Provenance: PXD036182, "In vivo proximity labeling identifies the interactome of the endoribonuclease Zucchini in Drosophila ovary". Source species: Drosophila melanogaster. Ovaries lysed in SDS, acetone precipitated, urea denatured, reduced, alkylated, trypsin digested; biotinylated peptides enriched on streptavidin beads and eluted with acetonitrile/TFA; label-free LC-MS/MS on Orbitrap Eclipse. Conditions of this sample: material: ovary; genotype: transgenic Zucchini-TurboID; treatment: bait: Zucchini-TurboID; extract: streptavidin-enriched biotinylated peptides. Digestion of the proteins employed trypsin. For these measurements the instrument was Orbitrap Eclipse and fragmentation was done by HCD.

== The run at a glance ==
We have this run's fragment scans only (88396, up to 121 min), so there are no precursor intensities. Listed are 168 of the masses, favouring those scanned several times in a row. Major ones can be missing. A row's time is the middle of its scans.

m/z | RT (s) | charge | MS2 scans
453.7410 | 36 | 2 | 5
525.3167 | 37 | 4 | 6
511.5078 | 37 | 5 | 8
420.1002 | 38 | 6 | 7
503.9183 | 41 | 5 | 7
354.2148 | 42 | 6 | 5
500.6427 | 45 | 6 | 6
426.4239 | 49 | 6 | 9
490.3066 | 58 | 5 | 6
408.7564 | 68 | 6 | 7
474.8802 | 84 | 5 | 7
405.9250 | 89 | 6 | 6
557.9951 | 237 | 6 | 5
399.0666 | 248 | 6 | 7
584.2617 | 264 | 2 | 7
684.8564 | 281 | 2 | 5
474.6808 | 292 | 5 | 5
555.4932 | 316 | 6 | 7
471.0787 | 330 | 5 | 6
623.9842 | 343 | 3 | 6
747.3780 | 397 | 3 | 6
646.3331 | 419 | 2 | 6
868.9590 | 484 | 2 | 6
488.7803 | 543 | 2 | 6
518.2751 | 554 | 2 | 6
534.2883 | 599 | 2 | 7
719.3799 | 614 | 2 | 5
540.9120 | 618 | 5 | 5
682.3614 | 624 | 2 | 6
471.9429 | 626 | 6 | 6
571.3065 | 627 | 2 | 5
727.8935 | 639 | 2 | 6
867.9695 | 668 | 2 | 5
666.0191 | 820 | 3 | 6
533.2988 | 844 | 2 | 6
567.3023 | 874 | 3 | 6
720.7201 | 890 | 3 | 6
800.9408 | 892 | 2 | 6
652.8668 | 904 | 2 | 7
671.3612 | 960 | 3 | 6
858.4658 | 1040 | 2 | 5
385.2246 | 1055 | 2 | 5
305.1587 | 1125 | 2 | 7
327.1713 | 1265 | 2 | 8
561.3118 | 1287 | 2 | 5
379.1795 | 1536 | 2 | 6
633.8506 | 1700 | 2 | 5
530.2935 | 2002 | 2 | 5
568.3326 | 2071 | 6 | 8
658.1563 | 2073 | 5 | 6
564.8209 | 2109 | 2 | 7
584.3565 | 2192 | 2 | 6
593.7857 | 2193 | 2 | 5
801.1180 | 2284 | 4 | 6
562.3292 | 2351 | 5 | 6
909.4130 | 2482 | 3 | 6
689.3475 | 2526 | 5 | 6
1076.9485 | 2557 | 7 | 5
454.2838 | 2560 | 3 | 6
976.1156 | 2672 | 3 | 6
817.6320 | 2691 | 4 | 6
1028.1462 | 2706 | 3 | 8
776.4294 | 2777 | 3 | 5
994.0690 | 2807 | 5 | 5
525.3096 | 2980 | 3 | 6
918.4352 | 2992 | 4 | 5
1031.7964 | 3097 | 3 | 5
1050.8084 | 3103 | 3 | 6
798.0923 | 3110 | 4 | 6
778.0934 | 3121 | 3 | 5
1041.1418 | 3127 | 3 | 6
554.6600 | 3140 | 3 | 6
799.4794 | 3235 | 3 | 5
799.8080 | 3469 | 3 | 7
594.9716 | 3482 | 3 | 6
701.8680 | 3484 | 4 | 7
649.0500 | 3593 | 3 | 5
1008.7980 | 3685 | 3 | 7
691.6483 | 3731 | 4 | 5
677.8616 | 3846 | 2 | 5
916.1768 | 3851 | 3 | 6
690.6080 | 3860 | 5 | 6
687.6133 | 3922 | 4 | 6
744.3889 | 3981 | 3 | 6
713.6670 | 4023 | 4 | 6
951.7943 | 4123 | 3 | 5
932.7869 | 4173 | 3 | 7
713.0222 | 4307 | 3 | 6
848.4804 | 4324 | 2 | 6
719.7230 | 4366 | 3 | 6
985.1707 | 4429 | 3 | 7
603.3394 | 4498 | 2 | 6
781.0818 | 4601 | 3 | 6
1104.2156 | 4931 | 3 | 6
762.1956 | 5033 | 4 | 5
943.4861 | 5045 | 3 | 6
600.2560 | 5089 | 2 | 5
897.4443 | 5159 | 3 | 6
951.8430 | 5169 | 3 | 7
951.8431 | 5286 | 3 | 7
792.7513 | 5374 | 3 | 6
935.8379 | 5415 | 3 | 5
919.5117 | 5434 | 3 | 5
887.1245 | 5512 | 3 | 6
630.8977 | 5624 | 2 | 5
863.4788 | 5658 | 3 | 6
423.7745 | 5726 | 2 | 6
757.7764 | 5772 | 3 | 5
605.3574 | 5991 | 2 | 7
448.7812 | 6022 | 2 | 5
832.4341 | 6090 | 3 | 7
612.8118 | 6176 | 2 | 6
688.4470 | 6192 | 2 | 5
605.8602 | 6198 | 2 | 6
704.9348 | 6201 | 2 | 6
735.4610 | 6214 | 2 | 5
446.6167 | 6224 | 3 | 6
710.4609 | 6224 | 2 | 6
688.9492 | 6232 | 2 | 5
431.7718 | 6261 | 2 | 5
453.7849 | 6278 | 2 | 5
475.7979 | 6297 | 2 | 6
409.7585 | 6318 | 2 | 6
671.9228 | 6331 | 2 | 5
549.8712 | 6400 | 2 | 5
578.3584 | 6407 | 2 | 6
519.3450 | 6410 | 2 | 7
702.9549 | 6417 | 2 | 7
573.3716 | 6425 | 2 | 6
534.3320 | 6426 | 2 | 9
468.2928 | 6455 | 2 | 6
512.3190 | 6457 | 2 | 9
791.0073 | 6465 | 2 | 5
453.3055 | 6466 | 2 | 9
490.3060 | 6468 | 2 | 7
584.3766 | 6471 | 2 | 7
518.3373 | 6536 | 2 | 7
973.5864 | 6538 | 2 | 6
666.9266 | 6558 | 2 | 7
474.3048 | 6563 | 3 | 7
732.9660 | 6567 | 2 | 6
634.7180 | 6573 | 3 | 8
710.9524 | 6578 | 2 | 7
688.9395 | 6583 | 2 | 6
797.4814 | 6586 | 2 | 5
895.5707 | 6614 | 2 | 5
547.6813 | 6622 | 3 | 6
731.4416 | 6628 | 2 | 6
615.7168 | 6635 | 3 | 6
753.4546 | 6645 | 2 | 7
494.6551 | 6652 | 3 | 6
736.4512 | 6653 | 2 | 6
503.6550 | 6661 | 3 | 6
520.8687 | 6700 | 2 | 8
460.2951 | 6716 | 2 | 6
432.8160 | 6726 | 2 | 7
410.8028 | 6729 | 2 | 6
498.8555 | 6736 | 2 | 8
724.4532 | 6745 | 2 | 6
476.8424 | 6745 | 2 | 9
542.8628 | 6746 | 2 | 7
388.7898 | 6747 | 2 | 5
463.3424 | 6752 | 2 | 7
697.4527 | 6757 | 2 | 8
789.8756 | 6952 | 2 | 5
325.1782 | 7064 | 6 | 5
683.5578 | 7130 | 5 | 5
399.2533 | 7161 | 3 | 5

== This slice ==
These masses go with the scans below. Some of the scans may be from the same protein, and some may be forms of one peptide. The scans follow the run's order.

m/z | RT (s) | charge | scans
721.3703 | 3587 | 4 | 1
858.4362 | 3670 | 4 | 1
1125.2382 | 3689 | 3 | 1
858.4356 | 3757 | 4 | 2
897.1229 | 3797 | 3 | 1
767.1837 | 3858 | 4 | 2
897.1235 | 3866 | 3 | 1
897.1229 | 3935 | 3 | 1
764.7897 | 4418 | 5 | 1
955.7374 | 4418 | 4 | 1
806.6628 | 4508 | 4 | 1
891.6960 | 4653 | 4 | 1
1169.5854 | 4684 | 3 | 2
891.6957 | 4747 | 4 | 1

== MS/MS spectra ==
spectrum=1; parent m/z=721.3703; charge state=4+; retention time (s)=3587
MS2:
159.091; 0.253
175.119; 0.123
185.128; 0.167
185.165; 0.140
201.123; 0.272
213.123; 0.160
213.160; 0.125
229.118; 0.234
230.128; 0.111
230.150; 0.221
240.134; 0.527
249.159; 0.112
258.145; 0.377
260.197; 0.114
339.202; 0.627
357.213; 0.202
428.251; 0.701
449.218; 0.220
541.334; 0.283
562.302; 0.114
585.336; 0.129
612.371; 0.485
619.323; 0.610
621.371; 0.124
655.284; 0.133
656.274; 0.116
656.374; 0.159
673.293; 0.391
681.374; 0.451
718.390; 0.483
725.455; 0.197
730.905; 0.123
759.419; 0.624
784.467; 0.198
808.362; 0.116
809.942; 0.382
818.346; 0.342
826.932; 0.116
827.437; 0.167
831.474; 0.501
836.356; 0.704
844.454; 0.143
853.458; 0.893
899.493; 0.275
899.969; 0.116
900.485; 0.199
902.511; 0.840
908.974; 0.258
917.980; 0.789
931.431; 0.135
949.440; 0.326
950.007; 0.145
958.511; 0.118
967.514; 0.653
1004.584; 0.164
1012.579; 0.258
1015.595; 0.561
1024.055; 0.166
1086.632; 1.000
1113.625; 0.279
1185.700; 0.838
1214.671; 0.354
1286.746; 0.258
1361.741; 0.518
Candidate peptides: {"WASAGAEYIVESTGVFTTIDKASTHLK": 0.99}
What each peak is:
159.091: immonium W
185.165: internal IV-CO
201.123: internal VE-CO
213.160: internal IV
229.118: internal VE
230.128: a2+
240.134: internal TGV-H2O
258.145: internal TGV
260.197: y2+
357.213: internal IDK
428.251: internal IDKA
585.336: y5+
655.284: b7-H2O+
656.374: y6+
673.293: b7+
681.374: y12++
730.905: y13++
759.419: y14++
784.467: y7+
808.362: a8+
809.942: y15++
818.346: b8-H2O+
836.356: b8+
844.454: y16-H2O++
853.458: y16++
899.493: y8+
908.974: y17-H2O++
917.980: y17++
931.431: b9-H2O+
949.440: b9+
958.511: y18-H2O++
967.514: y18++
1012.579: y9+
1024.055: y19++
1113.625: y10+
1214.671: y11+
1361.741: y12+

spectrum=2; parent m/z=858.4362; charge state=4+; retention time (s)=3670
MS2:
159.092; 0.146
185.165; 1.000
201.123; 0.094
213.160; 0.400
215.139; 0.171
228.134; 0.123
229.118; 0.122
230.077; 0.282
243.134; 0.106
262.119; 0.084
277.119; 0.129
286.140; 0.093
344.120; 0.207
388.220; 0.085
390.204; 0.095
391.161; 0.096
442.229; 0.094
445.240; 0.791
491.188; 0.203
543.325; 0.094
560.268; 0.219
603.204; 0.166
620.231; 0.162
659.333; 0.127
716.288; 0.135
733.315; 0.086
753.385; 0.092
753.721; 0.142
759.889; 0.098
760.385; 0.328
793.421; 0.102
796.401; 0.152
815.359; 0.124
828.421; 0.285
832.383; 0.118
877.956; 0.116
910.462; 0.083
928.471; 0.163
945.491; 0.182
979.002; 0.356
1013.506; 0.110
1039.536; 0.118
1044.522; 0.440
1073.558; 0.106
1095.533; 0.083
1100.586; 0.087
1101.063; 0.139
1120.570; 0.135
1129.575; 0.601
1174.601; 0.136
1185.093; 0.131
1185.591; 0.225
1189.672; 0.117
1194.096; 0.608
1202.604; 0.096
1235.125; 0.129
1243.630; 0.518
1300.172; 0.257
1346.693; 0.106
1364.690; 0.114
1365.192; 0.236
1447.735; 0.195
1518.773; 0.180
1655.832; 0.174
Candidate peptides: {"VINDNFEIVEGLMTTVHATTATQK(+57.02)TVDGPSGK": 0.90}
What each peak is:
185.165: a2+
201.123: internal TV
213.160: b2+
215.139: internal EI-CO
228.134: internal IN
229.118: internal VE
230.077: internal ND
243.134: internal EI
262.119: internal NF
277.119: internal FE
286.140: internal VEG
344.120: internal NDN
388.220: y4+
390.204: internal FEI
391.161: internal NFE
442.229: b4+
445.240: y5+
491.188: internal NDNF
560.268: y6+
659.333: y7+
753.385: y22+++
753.721: y22+++ 13C
759.889: y15++
760.385: y8+
796.401: y23+++
815.359: b7-NH3+
828.421: y16++
832.383: b7+
877.956: y17++
928.471: y18++
945.491: y9+
979.002: y19++
1073.558: y10+
1095.533: b31+++
1101.063: y21++
1129.575: y22++
1174.601: y11+
1185.093: y23-H2O++
1185.591: y23-NH3++
1194.096: y23++
1300.172: y25++
1346.693: y13+
1364.690: y26++
1365.192: y26++ 13C
1447.735: y14+
1518.773: y15+
1655.832: y16+

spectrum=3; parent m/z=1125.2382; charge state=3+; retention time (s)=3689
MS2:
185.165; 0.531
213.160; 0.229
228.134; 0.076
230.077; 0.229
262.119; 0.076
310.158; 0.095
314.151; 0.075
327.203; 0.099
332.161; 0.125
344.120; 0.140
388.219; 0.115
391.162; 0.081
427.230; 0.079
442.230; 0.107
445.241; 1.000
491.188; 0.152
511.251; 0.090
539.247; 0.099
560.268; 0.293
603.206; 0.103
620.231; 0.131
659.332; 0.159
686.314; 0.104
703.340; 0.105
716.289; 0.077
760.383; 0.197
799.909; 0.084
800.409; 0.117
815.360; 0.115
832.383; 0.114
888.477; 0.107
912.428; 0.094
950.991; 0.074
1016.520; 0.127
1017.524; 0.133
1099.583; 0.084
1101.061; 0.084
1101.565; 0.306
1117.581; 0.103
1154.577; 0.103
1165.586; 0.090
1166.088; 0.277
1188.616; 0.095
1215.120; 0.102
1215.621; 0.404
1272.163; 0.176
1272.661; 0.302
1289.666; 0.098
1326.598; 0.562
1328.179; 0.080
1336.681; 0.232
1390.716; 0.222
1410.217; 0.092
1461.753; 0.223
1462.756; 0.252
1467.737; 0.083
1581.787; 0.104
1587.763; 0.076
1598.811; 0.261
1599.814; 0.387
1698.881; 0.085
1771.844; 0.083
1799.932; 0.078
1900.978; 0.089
Compared with scan 2, the neutral mass is about 57.02 Da lighter. Recurring here: scan 2's b2+, b4+, b7+, y4+, y5+, y6+, y7+ and y8+. Shifted by that mass: that scan's y9+ to 888.477, y11+ to 1117.581, y13+ to 1289.666, y14+ to 1390.716, y15+ to 1461.753.
Candidate peptides: {"VINDNFEIVEGLMTTVHATTATQKTVDGPSGK": 0.99}
What each peak is:
185.165: a2+
213.160: b2+
228.134: internal IN
230.077: internal ND
262.119: internal NF
327.203: b3+
344.120: internal NDN
388.219: y4+
391.162: internal NFE
427.230: y5-H2O+
442.230: b4+
445.241: y5+
491.188: internal NDNF
539.247: b5-NH3+
560.268: y6+
659.332: y7+
686.314: b6-NH3+
703.340: b6+
760.383: y8+
799.909: y16++
800.409: y16++ 13C
815.360: b7-NH3+
832.383: b7+
888.477: y9+
1099.583: y11-H2O+
1101.061: y22++
1117.581: y11+
1165.586: y23++
1188.616: y12+
1215.120: y24++
1289.666: y13+
1390.716: y14+
1461.753: y15+
1462.756: y15+ 13C
1581.787: y16-NH3+
1598.811: y16+
1599.814: y16+ 13C

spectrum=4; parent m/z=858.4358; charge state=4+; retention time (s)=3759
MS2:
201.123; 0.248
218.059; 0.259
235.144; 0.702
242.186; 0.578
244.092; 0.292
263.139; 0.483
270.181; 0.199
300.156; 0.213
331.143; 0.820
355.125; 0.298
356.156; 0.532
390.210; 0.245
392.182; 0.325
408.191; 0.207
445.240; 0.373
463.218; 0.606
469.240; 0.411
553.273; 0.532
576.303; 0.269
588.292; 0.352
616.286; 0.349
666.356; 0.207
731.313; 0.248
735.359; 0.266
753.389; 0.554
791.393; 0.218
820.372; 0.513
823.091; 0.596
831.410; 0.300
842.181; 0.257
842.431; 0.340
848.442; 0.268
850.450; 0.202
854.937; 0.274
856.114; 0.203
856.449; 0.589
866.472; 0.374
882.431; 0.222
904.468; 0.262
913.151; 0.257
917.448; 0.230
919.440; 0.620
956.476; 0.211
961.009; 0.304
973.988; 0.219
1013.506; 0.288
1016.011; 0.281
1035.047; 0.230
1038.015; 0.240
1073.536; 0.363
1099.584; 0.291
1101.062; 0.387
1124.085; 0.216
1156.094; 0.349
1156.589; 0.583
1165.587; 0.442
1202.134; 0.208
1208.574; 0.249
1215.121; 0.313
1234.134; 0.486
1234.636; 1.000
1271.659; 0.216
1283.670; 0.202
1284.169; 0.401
Candidate peptides: not identified

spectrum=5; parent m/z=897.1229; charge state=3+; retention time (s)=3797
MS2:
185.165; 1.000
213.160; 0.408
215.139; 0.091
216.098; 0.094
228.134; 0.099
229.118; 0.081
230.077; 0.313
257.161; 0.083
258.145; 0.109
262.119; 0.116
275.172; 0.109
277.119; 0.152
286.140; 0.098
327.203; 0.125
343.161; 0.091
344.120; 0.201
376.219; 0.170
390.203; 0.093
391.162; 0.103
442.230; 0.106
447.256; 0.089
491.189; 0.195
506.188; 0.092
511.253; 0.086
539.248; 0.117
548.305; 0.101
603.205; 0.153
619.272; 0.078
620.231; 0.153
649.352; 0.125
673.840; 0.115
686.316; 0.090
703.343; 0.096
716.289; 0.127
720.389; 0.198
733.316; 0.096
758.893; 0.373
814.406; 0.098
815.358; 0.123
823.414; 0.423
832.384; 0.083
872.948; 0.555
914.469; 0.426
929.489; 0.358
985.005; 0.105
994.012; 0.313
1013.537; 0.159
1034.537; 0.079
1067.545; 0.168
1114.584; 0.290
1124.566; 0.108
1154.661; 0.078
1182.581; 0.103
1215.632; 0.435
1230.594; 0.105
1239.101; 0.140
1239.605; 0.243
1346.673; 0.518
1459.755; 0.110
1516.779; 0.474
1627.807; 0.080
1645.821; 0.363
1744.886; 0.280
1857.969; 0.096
Compared with scan 3, this peptide measures about 684.35 Da lighter. Shared peaks include scan 3's b2+, b3+, b4+, b6+ and b7+. Moved by the same mass, divided by the ion's charge: that scan's y16+ to 914.469 (y8+ here), y22++ to 758.893 (y14++ here), y23++ to 823.414 (y15++ here), y24++ to 872.948 (y16++ here).
Candidate peptides: {"VINDNFEIVEGLMTTVH(+57.02)ATTATQK": 0.90}
What each peak is:
185.165: a2+
213.160: b2+
228.134: internal IN
229.118: internal VE
230.077: internal ND
257.161: y2-H2O+
258.145: y2-NH3+
262.119: internal NF
275.172: y2+
277.119: internal FE
286.140: internal VEG
327.203: b3+
343.161: internal IND
344.120: internal NDN
376.219: y3+
390.203: internal FEI
391.162: internal NFE
442.230: b4+
447.256: y4+
491.189: internal NDNF
506.188: internal DNFE
539.248: b5-NH3+
548.305: y5+
649.352: y6+
673.840: y12++
686.316: b6-NH3+
703.343: b6+
720.389: y7+
758.893: y14++
814.406: y15-H2O++
815.358: b7-NH3+
823.414: y15++
832.384: b7+
872.948: y16++
914.469: y8+
929.489: y17++
985.005: y18-H2O++
994.012: y18++
1013.537: y9+
1067.545: y19++
1114.584: y10+
1124.566: y20++
1215.632: y11+
1230.594: b11+
1239.101: y22++
1239.605: y22++ 13C
1346.673: y12+
1459.755: y13+
1516.779: y14+
1627.807: y15-H2O+
1645.821: y15+
1744.886: y16+
1857.969: y17+

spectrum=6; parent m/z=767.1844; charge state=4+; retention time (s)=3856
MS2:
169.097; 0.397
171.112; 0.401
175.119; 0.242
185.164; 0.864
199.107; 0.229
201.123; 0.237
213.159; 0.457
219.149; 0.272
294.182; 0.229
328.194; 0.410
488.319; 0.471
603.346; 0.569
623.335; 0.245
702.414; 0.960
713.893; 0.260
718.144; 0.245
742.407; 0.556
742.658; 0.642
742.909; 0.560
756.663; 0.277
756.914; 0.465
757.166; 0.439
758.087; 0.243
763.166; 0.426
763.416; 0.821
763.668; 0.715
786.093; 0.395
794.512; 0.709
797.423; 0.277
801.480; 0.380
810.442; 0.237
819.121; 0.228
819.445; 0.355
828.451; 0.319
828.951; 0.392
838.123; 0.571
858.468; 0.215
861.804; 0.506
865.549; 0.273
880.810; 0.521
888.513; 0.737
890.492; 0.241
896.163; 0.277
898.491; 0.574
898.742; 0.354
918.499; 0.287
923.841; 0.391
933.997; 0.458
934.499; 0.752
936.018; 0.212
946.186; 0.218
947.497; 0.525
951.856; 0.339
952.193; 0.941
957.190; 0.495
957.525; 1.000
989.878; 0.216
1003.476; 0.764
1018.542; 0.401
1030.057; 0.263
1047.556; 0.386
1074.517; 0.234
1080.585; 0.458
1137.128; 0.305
Candidate peptides: {"VIPALNGKLTGMAFRVPTPN(+0.98)VSVVDLTVR": 0.75}
What each peak is:
175.119: y1+
185.164: a2+
213.159: b2+
488.319: y4+
603.346: y5+
702.414: y6+
801.480: y7+
888.513: y8+
936.018: y17++
951.856: y27+++
952.193: y27+++ 13C
1030.057: y19++
1080.585: y20++
1137.128: y21++

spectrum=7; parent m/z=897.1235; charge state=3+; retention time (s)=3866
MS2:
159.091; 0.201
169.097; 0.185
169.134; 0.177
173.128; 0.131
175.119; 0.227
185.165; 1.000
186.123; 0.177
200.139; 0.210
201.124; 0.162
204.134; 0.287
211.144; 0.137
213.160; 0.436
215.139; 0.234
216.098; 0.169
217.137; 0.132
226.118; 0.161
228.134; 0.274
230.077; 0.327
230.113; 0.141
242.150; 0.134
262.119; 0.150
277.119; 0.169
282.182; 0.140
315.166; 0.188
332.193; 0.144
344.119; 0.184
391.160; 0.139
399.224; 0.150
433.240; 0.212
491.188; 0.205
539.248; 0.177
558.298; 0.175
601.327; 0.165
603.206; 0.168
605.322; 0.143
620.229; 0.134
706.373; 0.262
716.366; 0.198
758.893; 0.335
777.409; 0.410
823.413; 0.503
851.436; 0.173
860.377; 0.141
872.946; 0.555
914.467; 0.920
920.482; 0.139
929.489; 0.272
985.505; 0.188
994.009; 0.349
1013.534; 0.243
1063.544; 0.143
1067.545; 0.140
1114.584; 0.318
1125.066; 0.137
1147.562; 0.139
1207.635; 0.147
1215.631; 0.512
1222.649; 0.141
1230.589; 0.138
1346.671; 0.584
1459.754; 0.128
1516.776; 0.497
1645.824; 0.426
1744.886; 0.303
Candidate peptides: not identified

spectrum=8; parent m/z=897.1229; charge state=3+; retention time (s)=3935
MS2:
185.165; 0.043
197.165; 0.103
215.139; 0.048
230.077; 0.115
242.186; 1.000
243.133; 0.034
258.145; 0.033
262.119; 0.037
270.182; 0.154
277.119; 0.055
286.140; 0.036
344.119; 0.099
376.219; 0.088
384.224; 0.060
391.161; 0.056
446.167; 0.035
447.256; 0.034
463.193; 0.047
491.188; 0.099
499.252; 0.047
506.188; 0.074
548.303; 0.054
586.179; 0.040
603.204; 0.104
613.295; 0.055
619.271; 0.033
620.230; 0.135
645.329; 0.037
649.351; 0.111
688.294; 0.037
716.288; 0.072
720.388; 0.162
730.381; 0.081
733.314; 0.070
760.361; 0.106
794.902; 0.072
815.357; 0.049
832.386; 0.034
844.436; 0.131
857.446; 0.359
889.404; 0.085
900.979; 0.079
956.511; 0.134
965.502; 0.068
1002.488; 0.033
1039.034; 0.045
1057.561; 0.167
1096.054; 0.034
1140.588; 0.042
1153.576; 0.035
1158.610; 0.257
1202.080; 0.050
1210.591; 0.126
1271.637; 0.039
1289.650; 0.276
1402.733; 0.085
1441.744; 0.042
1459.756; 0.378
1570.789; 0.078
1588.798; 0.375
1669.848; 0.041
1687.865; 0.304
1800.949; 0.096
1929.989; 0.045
Same precursor as scan 5, but 2 min later. A modification may sit on another residue here, which would move the fragments between the two sites. Recurring here: that scan's y3+, y4+, y5+, y6+ and y7+.
Candidate peptides: {"(+57.02)-VINDNFEIVEGLMTTVHATTATQK": 0.70}
What each peak is:
215.139: internal EI-CO
230.077: internal ND
242.186: a2+
243.133: internal EI
258.145: y2-NH3+
262.119: internal NF
270.182: b2+
277.119: internal FE
286.140: internal VEG
344.119: internal NDN
376.219: y3+
384.224: b3+
391.161: internal NFE
447.256: y4+
491.188: internal NDNF
499.252: b4+
506.188: internal DNFE
548.303: y5+
613.295: b5+
645.329: y12++
649.351: y6+
720.388: y7+
730.381: y14++
760.361: b6+
794.902: y15++
844.436: y16++
857.446: y8+
889.404: b7+
900.979: y17++
956.511: y9+
965.502: y18++
1002.488: b8+
1039.034: y19++
1057.561: y10+
1096.054: y20++
1153.576: y21++
1158.610: y11+
1202.080: y22-NH3++
1210.591: y22++
1271.637: y12-H2O+
1289.650: y12+
1402.733: y13+
1441.744: y14-H2O+
1459.756: y14+
1570.789: y15-H2O+
1588.798: y15+
1669.848: y16-H2O+
1687.865: y16+
1800.949: y17+
1929.989: y18+

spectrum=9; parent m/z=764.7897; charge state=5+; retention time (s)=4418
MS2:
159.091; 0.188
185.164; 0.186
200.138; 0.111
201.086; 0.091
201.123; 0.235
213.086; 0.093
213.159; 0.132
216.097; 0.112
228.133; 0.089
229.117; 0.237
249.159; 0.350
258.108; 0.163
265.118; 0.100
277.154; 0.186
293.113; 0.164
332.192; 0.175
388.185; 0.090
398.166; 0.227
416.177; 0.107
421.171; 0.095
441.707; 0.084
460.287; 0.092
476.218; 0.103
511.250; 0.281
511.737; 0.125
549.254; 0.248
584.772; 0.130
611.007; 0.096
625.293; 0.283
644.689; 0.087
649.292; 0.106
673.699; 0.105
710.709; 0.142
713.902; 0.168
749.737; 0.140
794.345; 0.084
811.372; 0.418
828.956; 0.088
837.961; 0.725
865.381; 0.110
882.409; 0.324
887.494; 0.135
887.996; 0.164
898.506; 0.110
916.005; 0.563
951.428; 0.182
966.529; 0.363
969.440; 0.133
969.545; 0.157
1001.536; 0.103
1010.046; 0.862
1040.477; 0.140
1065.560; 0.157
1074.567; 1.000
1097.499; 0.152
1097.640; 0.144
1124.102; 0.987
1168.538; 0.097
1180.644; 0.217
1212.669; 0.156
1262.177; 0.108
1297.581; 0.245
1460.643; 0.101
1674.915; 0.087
Candidate peptides: {"DPANINWASAGAEYIVESTGVFTTIDKASTHLKGGAK": 0.75, "PDANINWASAGAEYIVESTGVFTTIDKASTHLKGGAK": 0.25}
The order of two neighbouring residues is in doubt.
What each peak is for the first candidate:
159.091: immonium W
185.164: internal IV-CO
200.138: y2-H2O+
201.086: internal AE
201.123: y2-NH3+
213.086: b2+
213.159: internal IV
216.097: internal SAG
228.133: internal NI
229.117: internal VE
249.159: internal YI-CO
258.108: internal GAE
265.118: internal EY-CO
277.154: internal YI
293.113: internal EY
332.192: y4+
398.166: b4+
421.171: internal GAEY
460.287: y5+
511.250: b5+
611.007: y18+++
625.293: b6+
644.689: y19+++
673.699: y20+++
713.902: y14++
749.737: y22+++
794.345: b7-NH3+
811.372: b7+
828.956: y16-H2O++
837.961: y16++
865.381: b8-NH3+
882.409: b8+
887.494: y17++
887.996: y17++ 13C
898.506: y9+
916.005: y18++
951.428: b9-H2O+
966.529: y19++
969.440: b9+
969.545: y10+
1001.536: y20-NH3++
1010.046: y20++
1040.477: b10+
1065.560: y21-H2O++
1074.567: y21++
1097.499: b11+
1097.640: y11+
1124.102: y22++
1168.538: b12+
1180.644: y23++
1212.669: y12+
1262.177: y24++
1297.581: b13+
1460.643: b14+
1674.915: y16+

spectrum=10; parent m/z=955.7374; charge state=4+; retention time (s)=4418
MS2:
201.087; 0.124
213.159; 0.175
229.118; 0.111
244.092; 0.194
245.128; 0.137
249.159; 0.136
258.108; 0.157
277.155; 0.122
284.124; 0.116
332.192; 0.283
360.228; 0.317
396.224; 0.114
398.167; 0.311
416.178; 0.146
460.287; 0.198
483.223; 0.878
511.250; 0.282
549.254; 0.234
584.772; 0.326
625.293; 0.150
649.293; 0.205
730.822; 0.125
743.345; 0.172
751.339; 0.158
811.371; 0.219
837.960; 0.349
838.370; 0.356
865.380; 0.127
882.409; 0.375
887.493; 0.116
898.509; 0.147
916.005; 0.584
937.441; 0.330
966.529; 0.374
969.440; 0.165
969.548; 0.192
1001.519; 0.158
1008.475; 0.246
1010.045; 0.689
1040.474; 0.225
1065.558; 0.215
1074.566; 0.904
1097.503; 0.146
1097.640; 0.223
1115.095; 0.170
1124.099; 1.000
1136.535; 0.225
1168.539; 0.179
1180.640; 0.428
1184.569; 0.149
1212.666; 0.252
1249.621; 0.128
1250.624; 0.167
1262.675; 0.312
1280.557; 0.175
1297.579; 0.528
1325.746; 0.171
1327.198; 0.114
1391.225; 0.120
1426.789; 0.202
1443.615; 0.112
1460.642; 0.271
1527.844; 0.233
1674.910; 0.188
Candidate peptides: {"DPANINWASAGAEYIVESTGVFTTIDKASTHLKGGAK": 0.75, "PDANINWASAGAEYIVESTGVFTTIDKASTHLKGGAK": 0.25}
The order of two neighbouring residues is in doubt.
What each peak is for the first candidate:
201.087: internal AE
213.159: internal IV
229.118: internal VE
249.159: internal YI-CO
258.108: internal GAE
277.155: internal YI
284.124: b3+
332.192: y4+
396.224: internal PANI
398.167: b4+
460.287: y5+
511.250: b5+
625.293: b6+
811.371: b7+
837.960: y16++
865.380: b8-NH3+
882.409: b8+
887.493: y17++
898.509: y9+
916.005: y18++
966.529: y19++
969.440: b9+
969.548: y10+
1010.045: y20++
1040.474: b10+
1065.558: y21-H2O++
1074.566: y21++
1097.503: b11+
1097.640: y11+
1115.095: y22-H2O++
1124.099: y22++
1168.539: b12+
1180.640: y23++
1212.666: y12+
1280.557: b13-NH3+
1297.579: b13+
1325.746: y13+
1426.789: y14+
1443.615: b14-NH3+
1460.642: b14+
1527.844: y15+
1674.910: y16+

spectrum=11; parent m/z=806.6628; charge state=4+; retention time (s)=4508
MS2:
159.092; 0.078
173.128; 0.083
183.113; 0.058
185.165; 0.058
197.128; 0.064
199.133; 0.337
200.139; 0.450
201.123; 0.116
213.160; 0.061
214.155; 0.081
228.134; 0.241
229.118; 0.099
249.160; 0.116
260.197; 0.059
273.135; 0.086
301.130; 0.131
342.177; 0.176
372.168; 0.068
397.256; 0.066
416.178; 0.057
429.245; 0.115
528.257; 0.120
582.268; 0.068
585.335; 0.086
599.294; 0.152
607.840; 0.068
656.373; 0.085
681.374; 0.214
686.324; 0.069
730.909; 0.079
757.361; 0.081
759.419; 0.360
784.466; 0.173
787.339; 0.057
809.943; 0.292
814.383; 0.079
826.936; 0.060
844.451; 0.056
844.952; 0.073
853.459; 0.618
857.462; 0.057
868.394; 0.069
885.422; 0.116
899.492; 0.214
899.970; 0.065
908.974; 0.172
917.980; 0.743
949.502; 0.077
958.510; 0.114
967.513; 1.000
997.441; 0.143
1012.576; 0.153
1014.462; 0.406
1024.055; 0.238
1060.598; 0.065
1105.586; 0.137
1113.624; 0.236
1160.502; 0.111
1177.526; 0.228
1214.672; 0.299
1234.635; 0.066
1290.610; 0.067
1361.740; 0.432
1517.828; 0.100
Relative to scan 1, this peptide measures about 341.17 Da heavier. The peaks in common include scan 1's y12++, y13++, y14++, y15++, y16++, y17++, y18++ and y19++. Moved by the same mass: that scan's b7+ to 1014.462 (b10+ here), b8+ to 1177.526 (b11+ here), b9+ to 1290.610 (b12+ here).
Candidate peptides: {"NINWASAGAEYIVESTGVFTTIDKASTHLK": 0.99}
What each peak is:
159.092: immonium W
185.165: internal IV-CO
199.133: y3++
200.139: a2+
201.123: internal VE-CO
213.160: internal IV
228.134: b2+
229.118: internal VE
260.197: y2+
273.135: internal NW-CO
301.130: internal NW
342.177: b3+
372.168: internal NWA
397.256: y3+
528.257: b4+
582.268: b5-NH3+
585.335: y5+
599.294: b5+
607.840: y11++
656.373: y6+
681.374: y12++
686.324: b6+
730.909: y13++
757.361: b7+
759.419: y14++
784.466: y7+
809.943: y15++
814.383: b8+
844.451: y16-H2O++
844.952: y16-NH3++
853.459: y16++
868.394: b9-NH3+
885.422: b9+
899.492: y8+
908.974: y17-H2O++
917.980: y17++
958.510: y18-H2O++
967.513: y18++
997.441: b10-NH3+
1012.576: y9+
1014.462: b10+
1024.055: y19++
1105.586: y20++
1113.624: y10+
1160.502: b11-NH3+
1177.526: b11+
1214.672: y11+
1290.610: b12+
1361.740: y12+
1517.828: y14+

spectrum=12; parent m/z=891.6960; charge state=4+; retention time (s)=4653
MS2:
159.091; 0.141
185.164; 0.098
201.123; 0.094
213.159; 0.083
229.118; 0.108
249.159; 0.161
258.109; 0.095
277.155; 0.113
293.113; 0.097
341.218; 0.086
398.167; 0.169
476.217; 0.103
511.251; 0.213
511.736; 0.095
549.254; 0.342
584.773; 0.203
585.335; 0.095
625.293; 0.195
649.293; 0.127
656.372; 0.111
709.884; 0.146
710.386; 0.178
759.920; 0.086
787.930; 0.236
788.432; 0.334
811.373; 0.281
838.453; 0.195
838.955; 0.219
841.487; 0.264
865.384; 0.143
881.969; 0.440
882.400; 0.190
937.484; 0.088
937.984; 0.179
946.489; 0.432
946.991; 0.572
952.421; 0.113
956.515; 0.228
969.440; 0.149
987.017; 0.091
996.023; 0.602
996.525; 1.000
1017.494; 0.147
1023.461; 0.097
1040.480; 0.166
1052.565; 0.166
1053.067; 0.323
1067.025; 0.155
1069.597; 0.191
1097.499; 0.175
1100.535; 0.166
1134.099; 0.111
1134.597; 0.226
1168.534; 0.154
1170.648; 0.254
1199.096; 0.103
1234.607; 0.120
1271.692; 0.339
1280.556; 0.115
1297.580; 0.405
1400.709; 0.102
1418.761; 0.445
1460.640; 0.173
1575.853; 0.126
Compared with scan 11, the neutral mass is about 340.13 Da heavier. The peaks in common include that scan's y5+ and y6+. Moved by the same mass: that scan's b7+ to 1097.499 (b11+ here).
Candidate peptides: {"DPANINWASAGAEYIVESTGVFTTIDK(+57.02)ASTHLK": 0.55, "PDANINWASAGAEYIVESTGVFTTIDK(+57.02)ASTHLK": 0.35}
The order of two neighbouring residues is in doubt.
What each peak is for the first candidate:
159.091: immonium W
185.164: internal IV-CO
201.123: internal VE-CO
213.159: internal IV
229.118: internal VE
249.159: internal YI-CO
258.109: internal GAE
277.155: internal YI
293.113: internal EY
398.167: b4+
511.251: b5+
585.335: y5+
625.293: b6+
656.372: y6+
709.884: y12++
710.386: y12++ 13C
787.930: y14++
788.432: y14++ 13C
811.373: b7+
838.453: y15++
838.955: y15++ 13C
841.487: y7+
865.384: b8-NH3+
881.969: y16++
937.484: y17-H2O++
937.984: y17-NH3++
946.489: y17++
946.991: y17++ 13C
952.421: b9-NH3+
956.515: y8+
969.440: b9+
987.017: y18-H2O++
996.023: y18++
996.525: y18++ 13C
1023.461: b10-NH3+
1040.480: b10+
1052.565: y19++
1053.067: y19++ 13C
1069.597: y9+
1097.499: b11+
1134.099: y20++
1134.597: y20++ 13C
1168.534: b12+
1170.648: y10+
1271.692: y11+
1280.556: b13-NH3+
1297.580: b13+
1418.761: y12+
1460.640: b14+

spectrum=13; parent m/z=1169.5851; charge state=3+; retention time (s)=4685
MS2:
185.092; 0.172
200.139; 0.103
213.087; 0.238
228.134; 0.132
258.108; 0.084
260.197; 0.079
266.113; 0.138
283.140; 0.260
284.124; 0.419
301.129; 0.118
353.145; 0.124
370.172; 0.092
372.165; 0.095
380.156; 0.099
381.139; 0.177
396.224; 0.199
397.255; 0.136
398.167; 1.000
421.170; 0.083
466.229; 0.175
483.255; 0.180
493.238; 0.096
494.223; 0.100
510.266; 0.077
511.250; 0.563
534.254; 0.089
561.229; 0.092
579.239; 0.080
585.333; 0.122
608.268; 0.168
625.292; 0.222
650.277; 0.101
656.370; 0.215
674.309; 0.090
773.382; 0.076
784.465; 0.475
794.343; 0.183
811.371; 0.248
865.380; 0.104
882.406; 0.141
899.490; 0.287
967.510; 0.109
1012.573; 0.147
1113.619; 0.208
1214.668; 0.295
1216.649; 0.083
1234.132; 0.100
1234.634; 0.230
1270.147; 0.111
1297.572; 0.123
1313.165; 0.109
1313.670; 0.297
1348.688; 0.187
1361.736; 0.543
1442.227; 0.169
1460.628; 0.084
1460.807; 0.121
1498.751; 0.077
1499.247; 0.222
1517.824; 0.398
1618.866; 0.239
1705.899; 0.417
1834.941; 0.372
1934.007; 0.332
Relative to scan 11, this peptide measures about 283.11 Da heavier. Shared peaks include that scan's y7+, y8+, y9+, y10+, y11+, y12+, y14+ and y18++. Shifted by that mass: scan 11's b2+ to 511.250 (b5+ here), b3+ to 625.292 (b6+ here), b4+ to 811.371 (b7+ here), b5+ to 882.406 (b8+ here), b10+ to 1297.572 (b13+ here).
Candidate peptides: {"DPANINWASAGAEYIVESTGVFTTIDKASTHLK": 0.99}
What each peak is:
185.092: a2+
200.139: internal KA
213.087: b2+
228.134: internal NI
258.108: internal GAE
260.197: y2+
266.113: b3-H2O+
283.140: internal PAN
284.124: b3+
301.129: internal NW
370.172: a4+
372.165: internal NWA
380.156: b4-H2O+
381.139: b4-NH3+
396.224: internal PANI
397.255: y3+
398.167: b4+
421.170: internal GAEY
483.255: a5+
493.238: b5-H2O+
494.223: b5-NH3+
510.266: internal PANIN
511.250: b5+
585.333: y5+
608.268: b6-NH3+
625.292: b6+
656.370: y6+
784.465: y7+
794.343: b7-NH3+
811.371: b7+
865.380: b8-NH3+
882.406: b8+
899.490: y8+
967.510: y18++
1012.573: y9+
1113.619: y10+
1214.668: y11+
1234.132: y23++
1234.634: y23++ 13C
1297.572: b13+
1313.165: y25++
1313.670: y25++ 13C
1348.688: y26++
1361.736: y12+
1460.628: b14+
1460.807: y13+
1498.751: y28++
1499.247: y28++ 13C
1517.824: y14+
1618.866: y15+
1705.899: y16+
1834.941: y17+
1934.007: y18+

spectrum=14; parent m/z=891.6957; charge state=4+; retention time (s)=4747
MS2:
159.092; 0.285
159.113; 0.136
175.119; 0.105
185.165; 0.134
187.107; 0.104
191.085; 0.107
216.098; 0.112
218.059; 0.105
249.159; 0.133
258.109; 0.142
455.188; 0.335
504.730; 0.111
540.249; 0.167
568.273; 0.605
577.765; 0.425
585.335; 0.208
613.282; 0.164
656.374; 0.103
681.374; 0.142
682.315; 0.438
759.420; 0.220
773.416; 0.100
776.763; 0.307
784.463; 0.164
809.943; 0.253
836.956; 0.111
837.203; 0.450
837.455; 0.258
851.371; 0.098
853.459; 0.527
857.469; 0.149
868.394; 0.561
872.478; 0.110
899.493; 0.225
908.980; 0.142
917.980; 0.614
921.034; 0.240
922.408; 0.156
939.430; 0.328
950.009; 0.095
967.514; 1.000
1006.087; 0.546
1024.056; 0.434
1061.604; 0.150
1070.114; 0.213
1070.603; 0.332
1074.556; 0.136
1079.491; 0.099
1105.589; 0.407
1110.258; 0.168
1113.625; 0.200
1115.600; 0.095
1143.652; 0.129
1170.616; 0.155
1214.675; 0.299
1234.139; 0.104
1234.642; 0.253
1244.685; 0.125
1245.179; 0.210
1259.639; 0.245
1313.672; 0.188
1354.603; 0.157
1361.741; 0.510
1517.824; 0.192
Compared with scan 13, this peptide measures about 57.02 Da heavier. The peaks in common include that scan's y7+, y8+, y10+, y11+, y12+, y14+, y18++ and y23++. Moved by the same mass: scan 13's b4+ to 455.188, b5+ to 568.273, b6+ to 682.315, b7+ to 868.394, b8+ to 939.430.
Candidate peptides: {"(+57.02)-DPANINWASAGAEYIVESTGVFTTIDKASTHLK": 0.70}
What each peak is:
159.092: immonium W
216.098: internal SAG
258.109: internal GAE
455.188: b4+
568.273: b5+
585.335: y5+
656.374: y6+
681.374: y12++
682.315: b6+
759.420: y14++
784.463: y7+
809.943: y15++
851.371: b7-NH3+
853.459: y16++
868.394: b7+
899.493: y8+
908.980: y17-H2O++
917.980: y17++
922.408: b8-NH3+
939.430: b8+
967.514: y18++
1024.056: y19++
1079.491: b10-H2O+
1105.589: y20++
1113.625: y10+
1214.675: y11+
1234.139: y23++
1234.642: y23++ 13C
1354.603: b13+
1361.741: y12+
1517.824: y14+

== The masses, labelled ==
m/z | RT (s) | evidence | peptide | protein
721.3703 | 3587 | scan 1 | WASAGAEYIVESTGVFTTIDKASTHLK | Gapdh2
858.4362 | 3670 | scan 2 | VINDNFEIVEGLMTTVHATTATQK(+57.02)TVDGPSGK | Gapdh2 (or a close relative)
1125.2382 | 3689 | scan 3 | VINDNFEIVEGLMTTVHATTATQKTVDGPSGK | Gapdh2 (or a close relative)
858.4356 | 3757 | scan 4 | no label | -
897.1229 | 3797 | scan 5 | VINDNFEIVEGLMTTVH(+57.02)ATTATQK | Gapdh2 (or a close relative)
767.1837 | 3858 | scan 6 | VIPALNGKLTGMAFRVPTPN(+0.98)VSVVDLTVR (uncertain) | Gapdh2 (or a close relative), if the peptide is right
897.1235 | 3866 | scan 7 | no label | -
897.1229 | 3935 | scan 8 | (+57.02)-VINDNFEIVEGLMTTVHATTATQK (uncertain) | Gapdh2 (or a close relative), if the peptide is right
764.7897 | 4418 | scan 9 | DPANINWASAGAEYIVESTGVFTTIDKASTHLKGGAK (uncertain) | Gapdh2, if the peptide is right
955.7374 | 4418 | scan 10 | DPANINWASAGAEYIVESTGVFTTIDKASTHLKGGAK (uncertain) | Gapdh2, if the peptide is right
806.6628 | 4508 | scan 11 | NINWASAGAEYIVESTGVFTTIDKASTHLK | Gapdh2
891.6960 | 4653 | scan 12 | DPANINWASAGAEYIVESTGVFTTIDK(+57.02)ASTHLK (uncertain) | Gapdh2, if the peptide is right
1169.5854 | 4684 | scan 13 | DPANINWASAGAEYIVESTGVFTTIDKASTHLK | Gapdh2
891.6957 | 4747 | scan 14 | (+57.02)-DPANINWASAGAEYIVESTGVFTTIDKASTHLK (uncertain) | Gapdh2, if the peptide is right

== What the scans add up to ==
- Scans 1, 2, 3, 5, 11 and 13: 5 peptides of Glyceraldehyde-3-phosphate dehydrogenase 2 (Gapdh2, P07487). These scans cover residues 78-110 and 160-191 of its 332 residues. 2 of the peptides could also come from a close relative. Scans 6, 8, 9, 10, 12 and 14 may belong here too.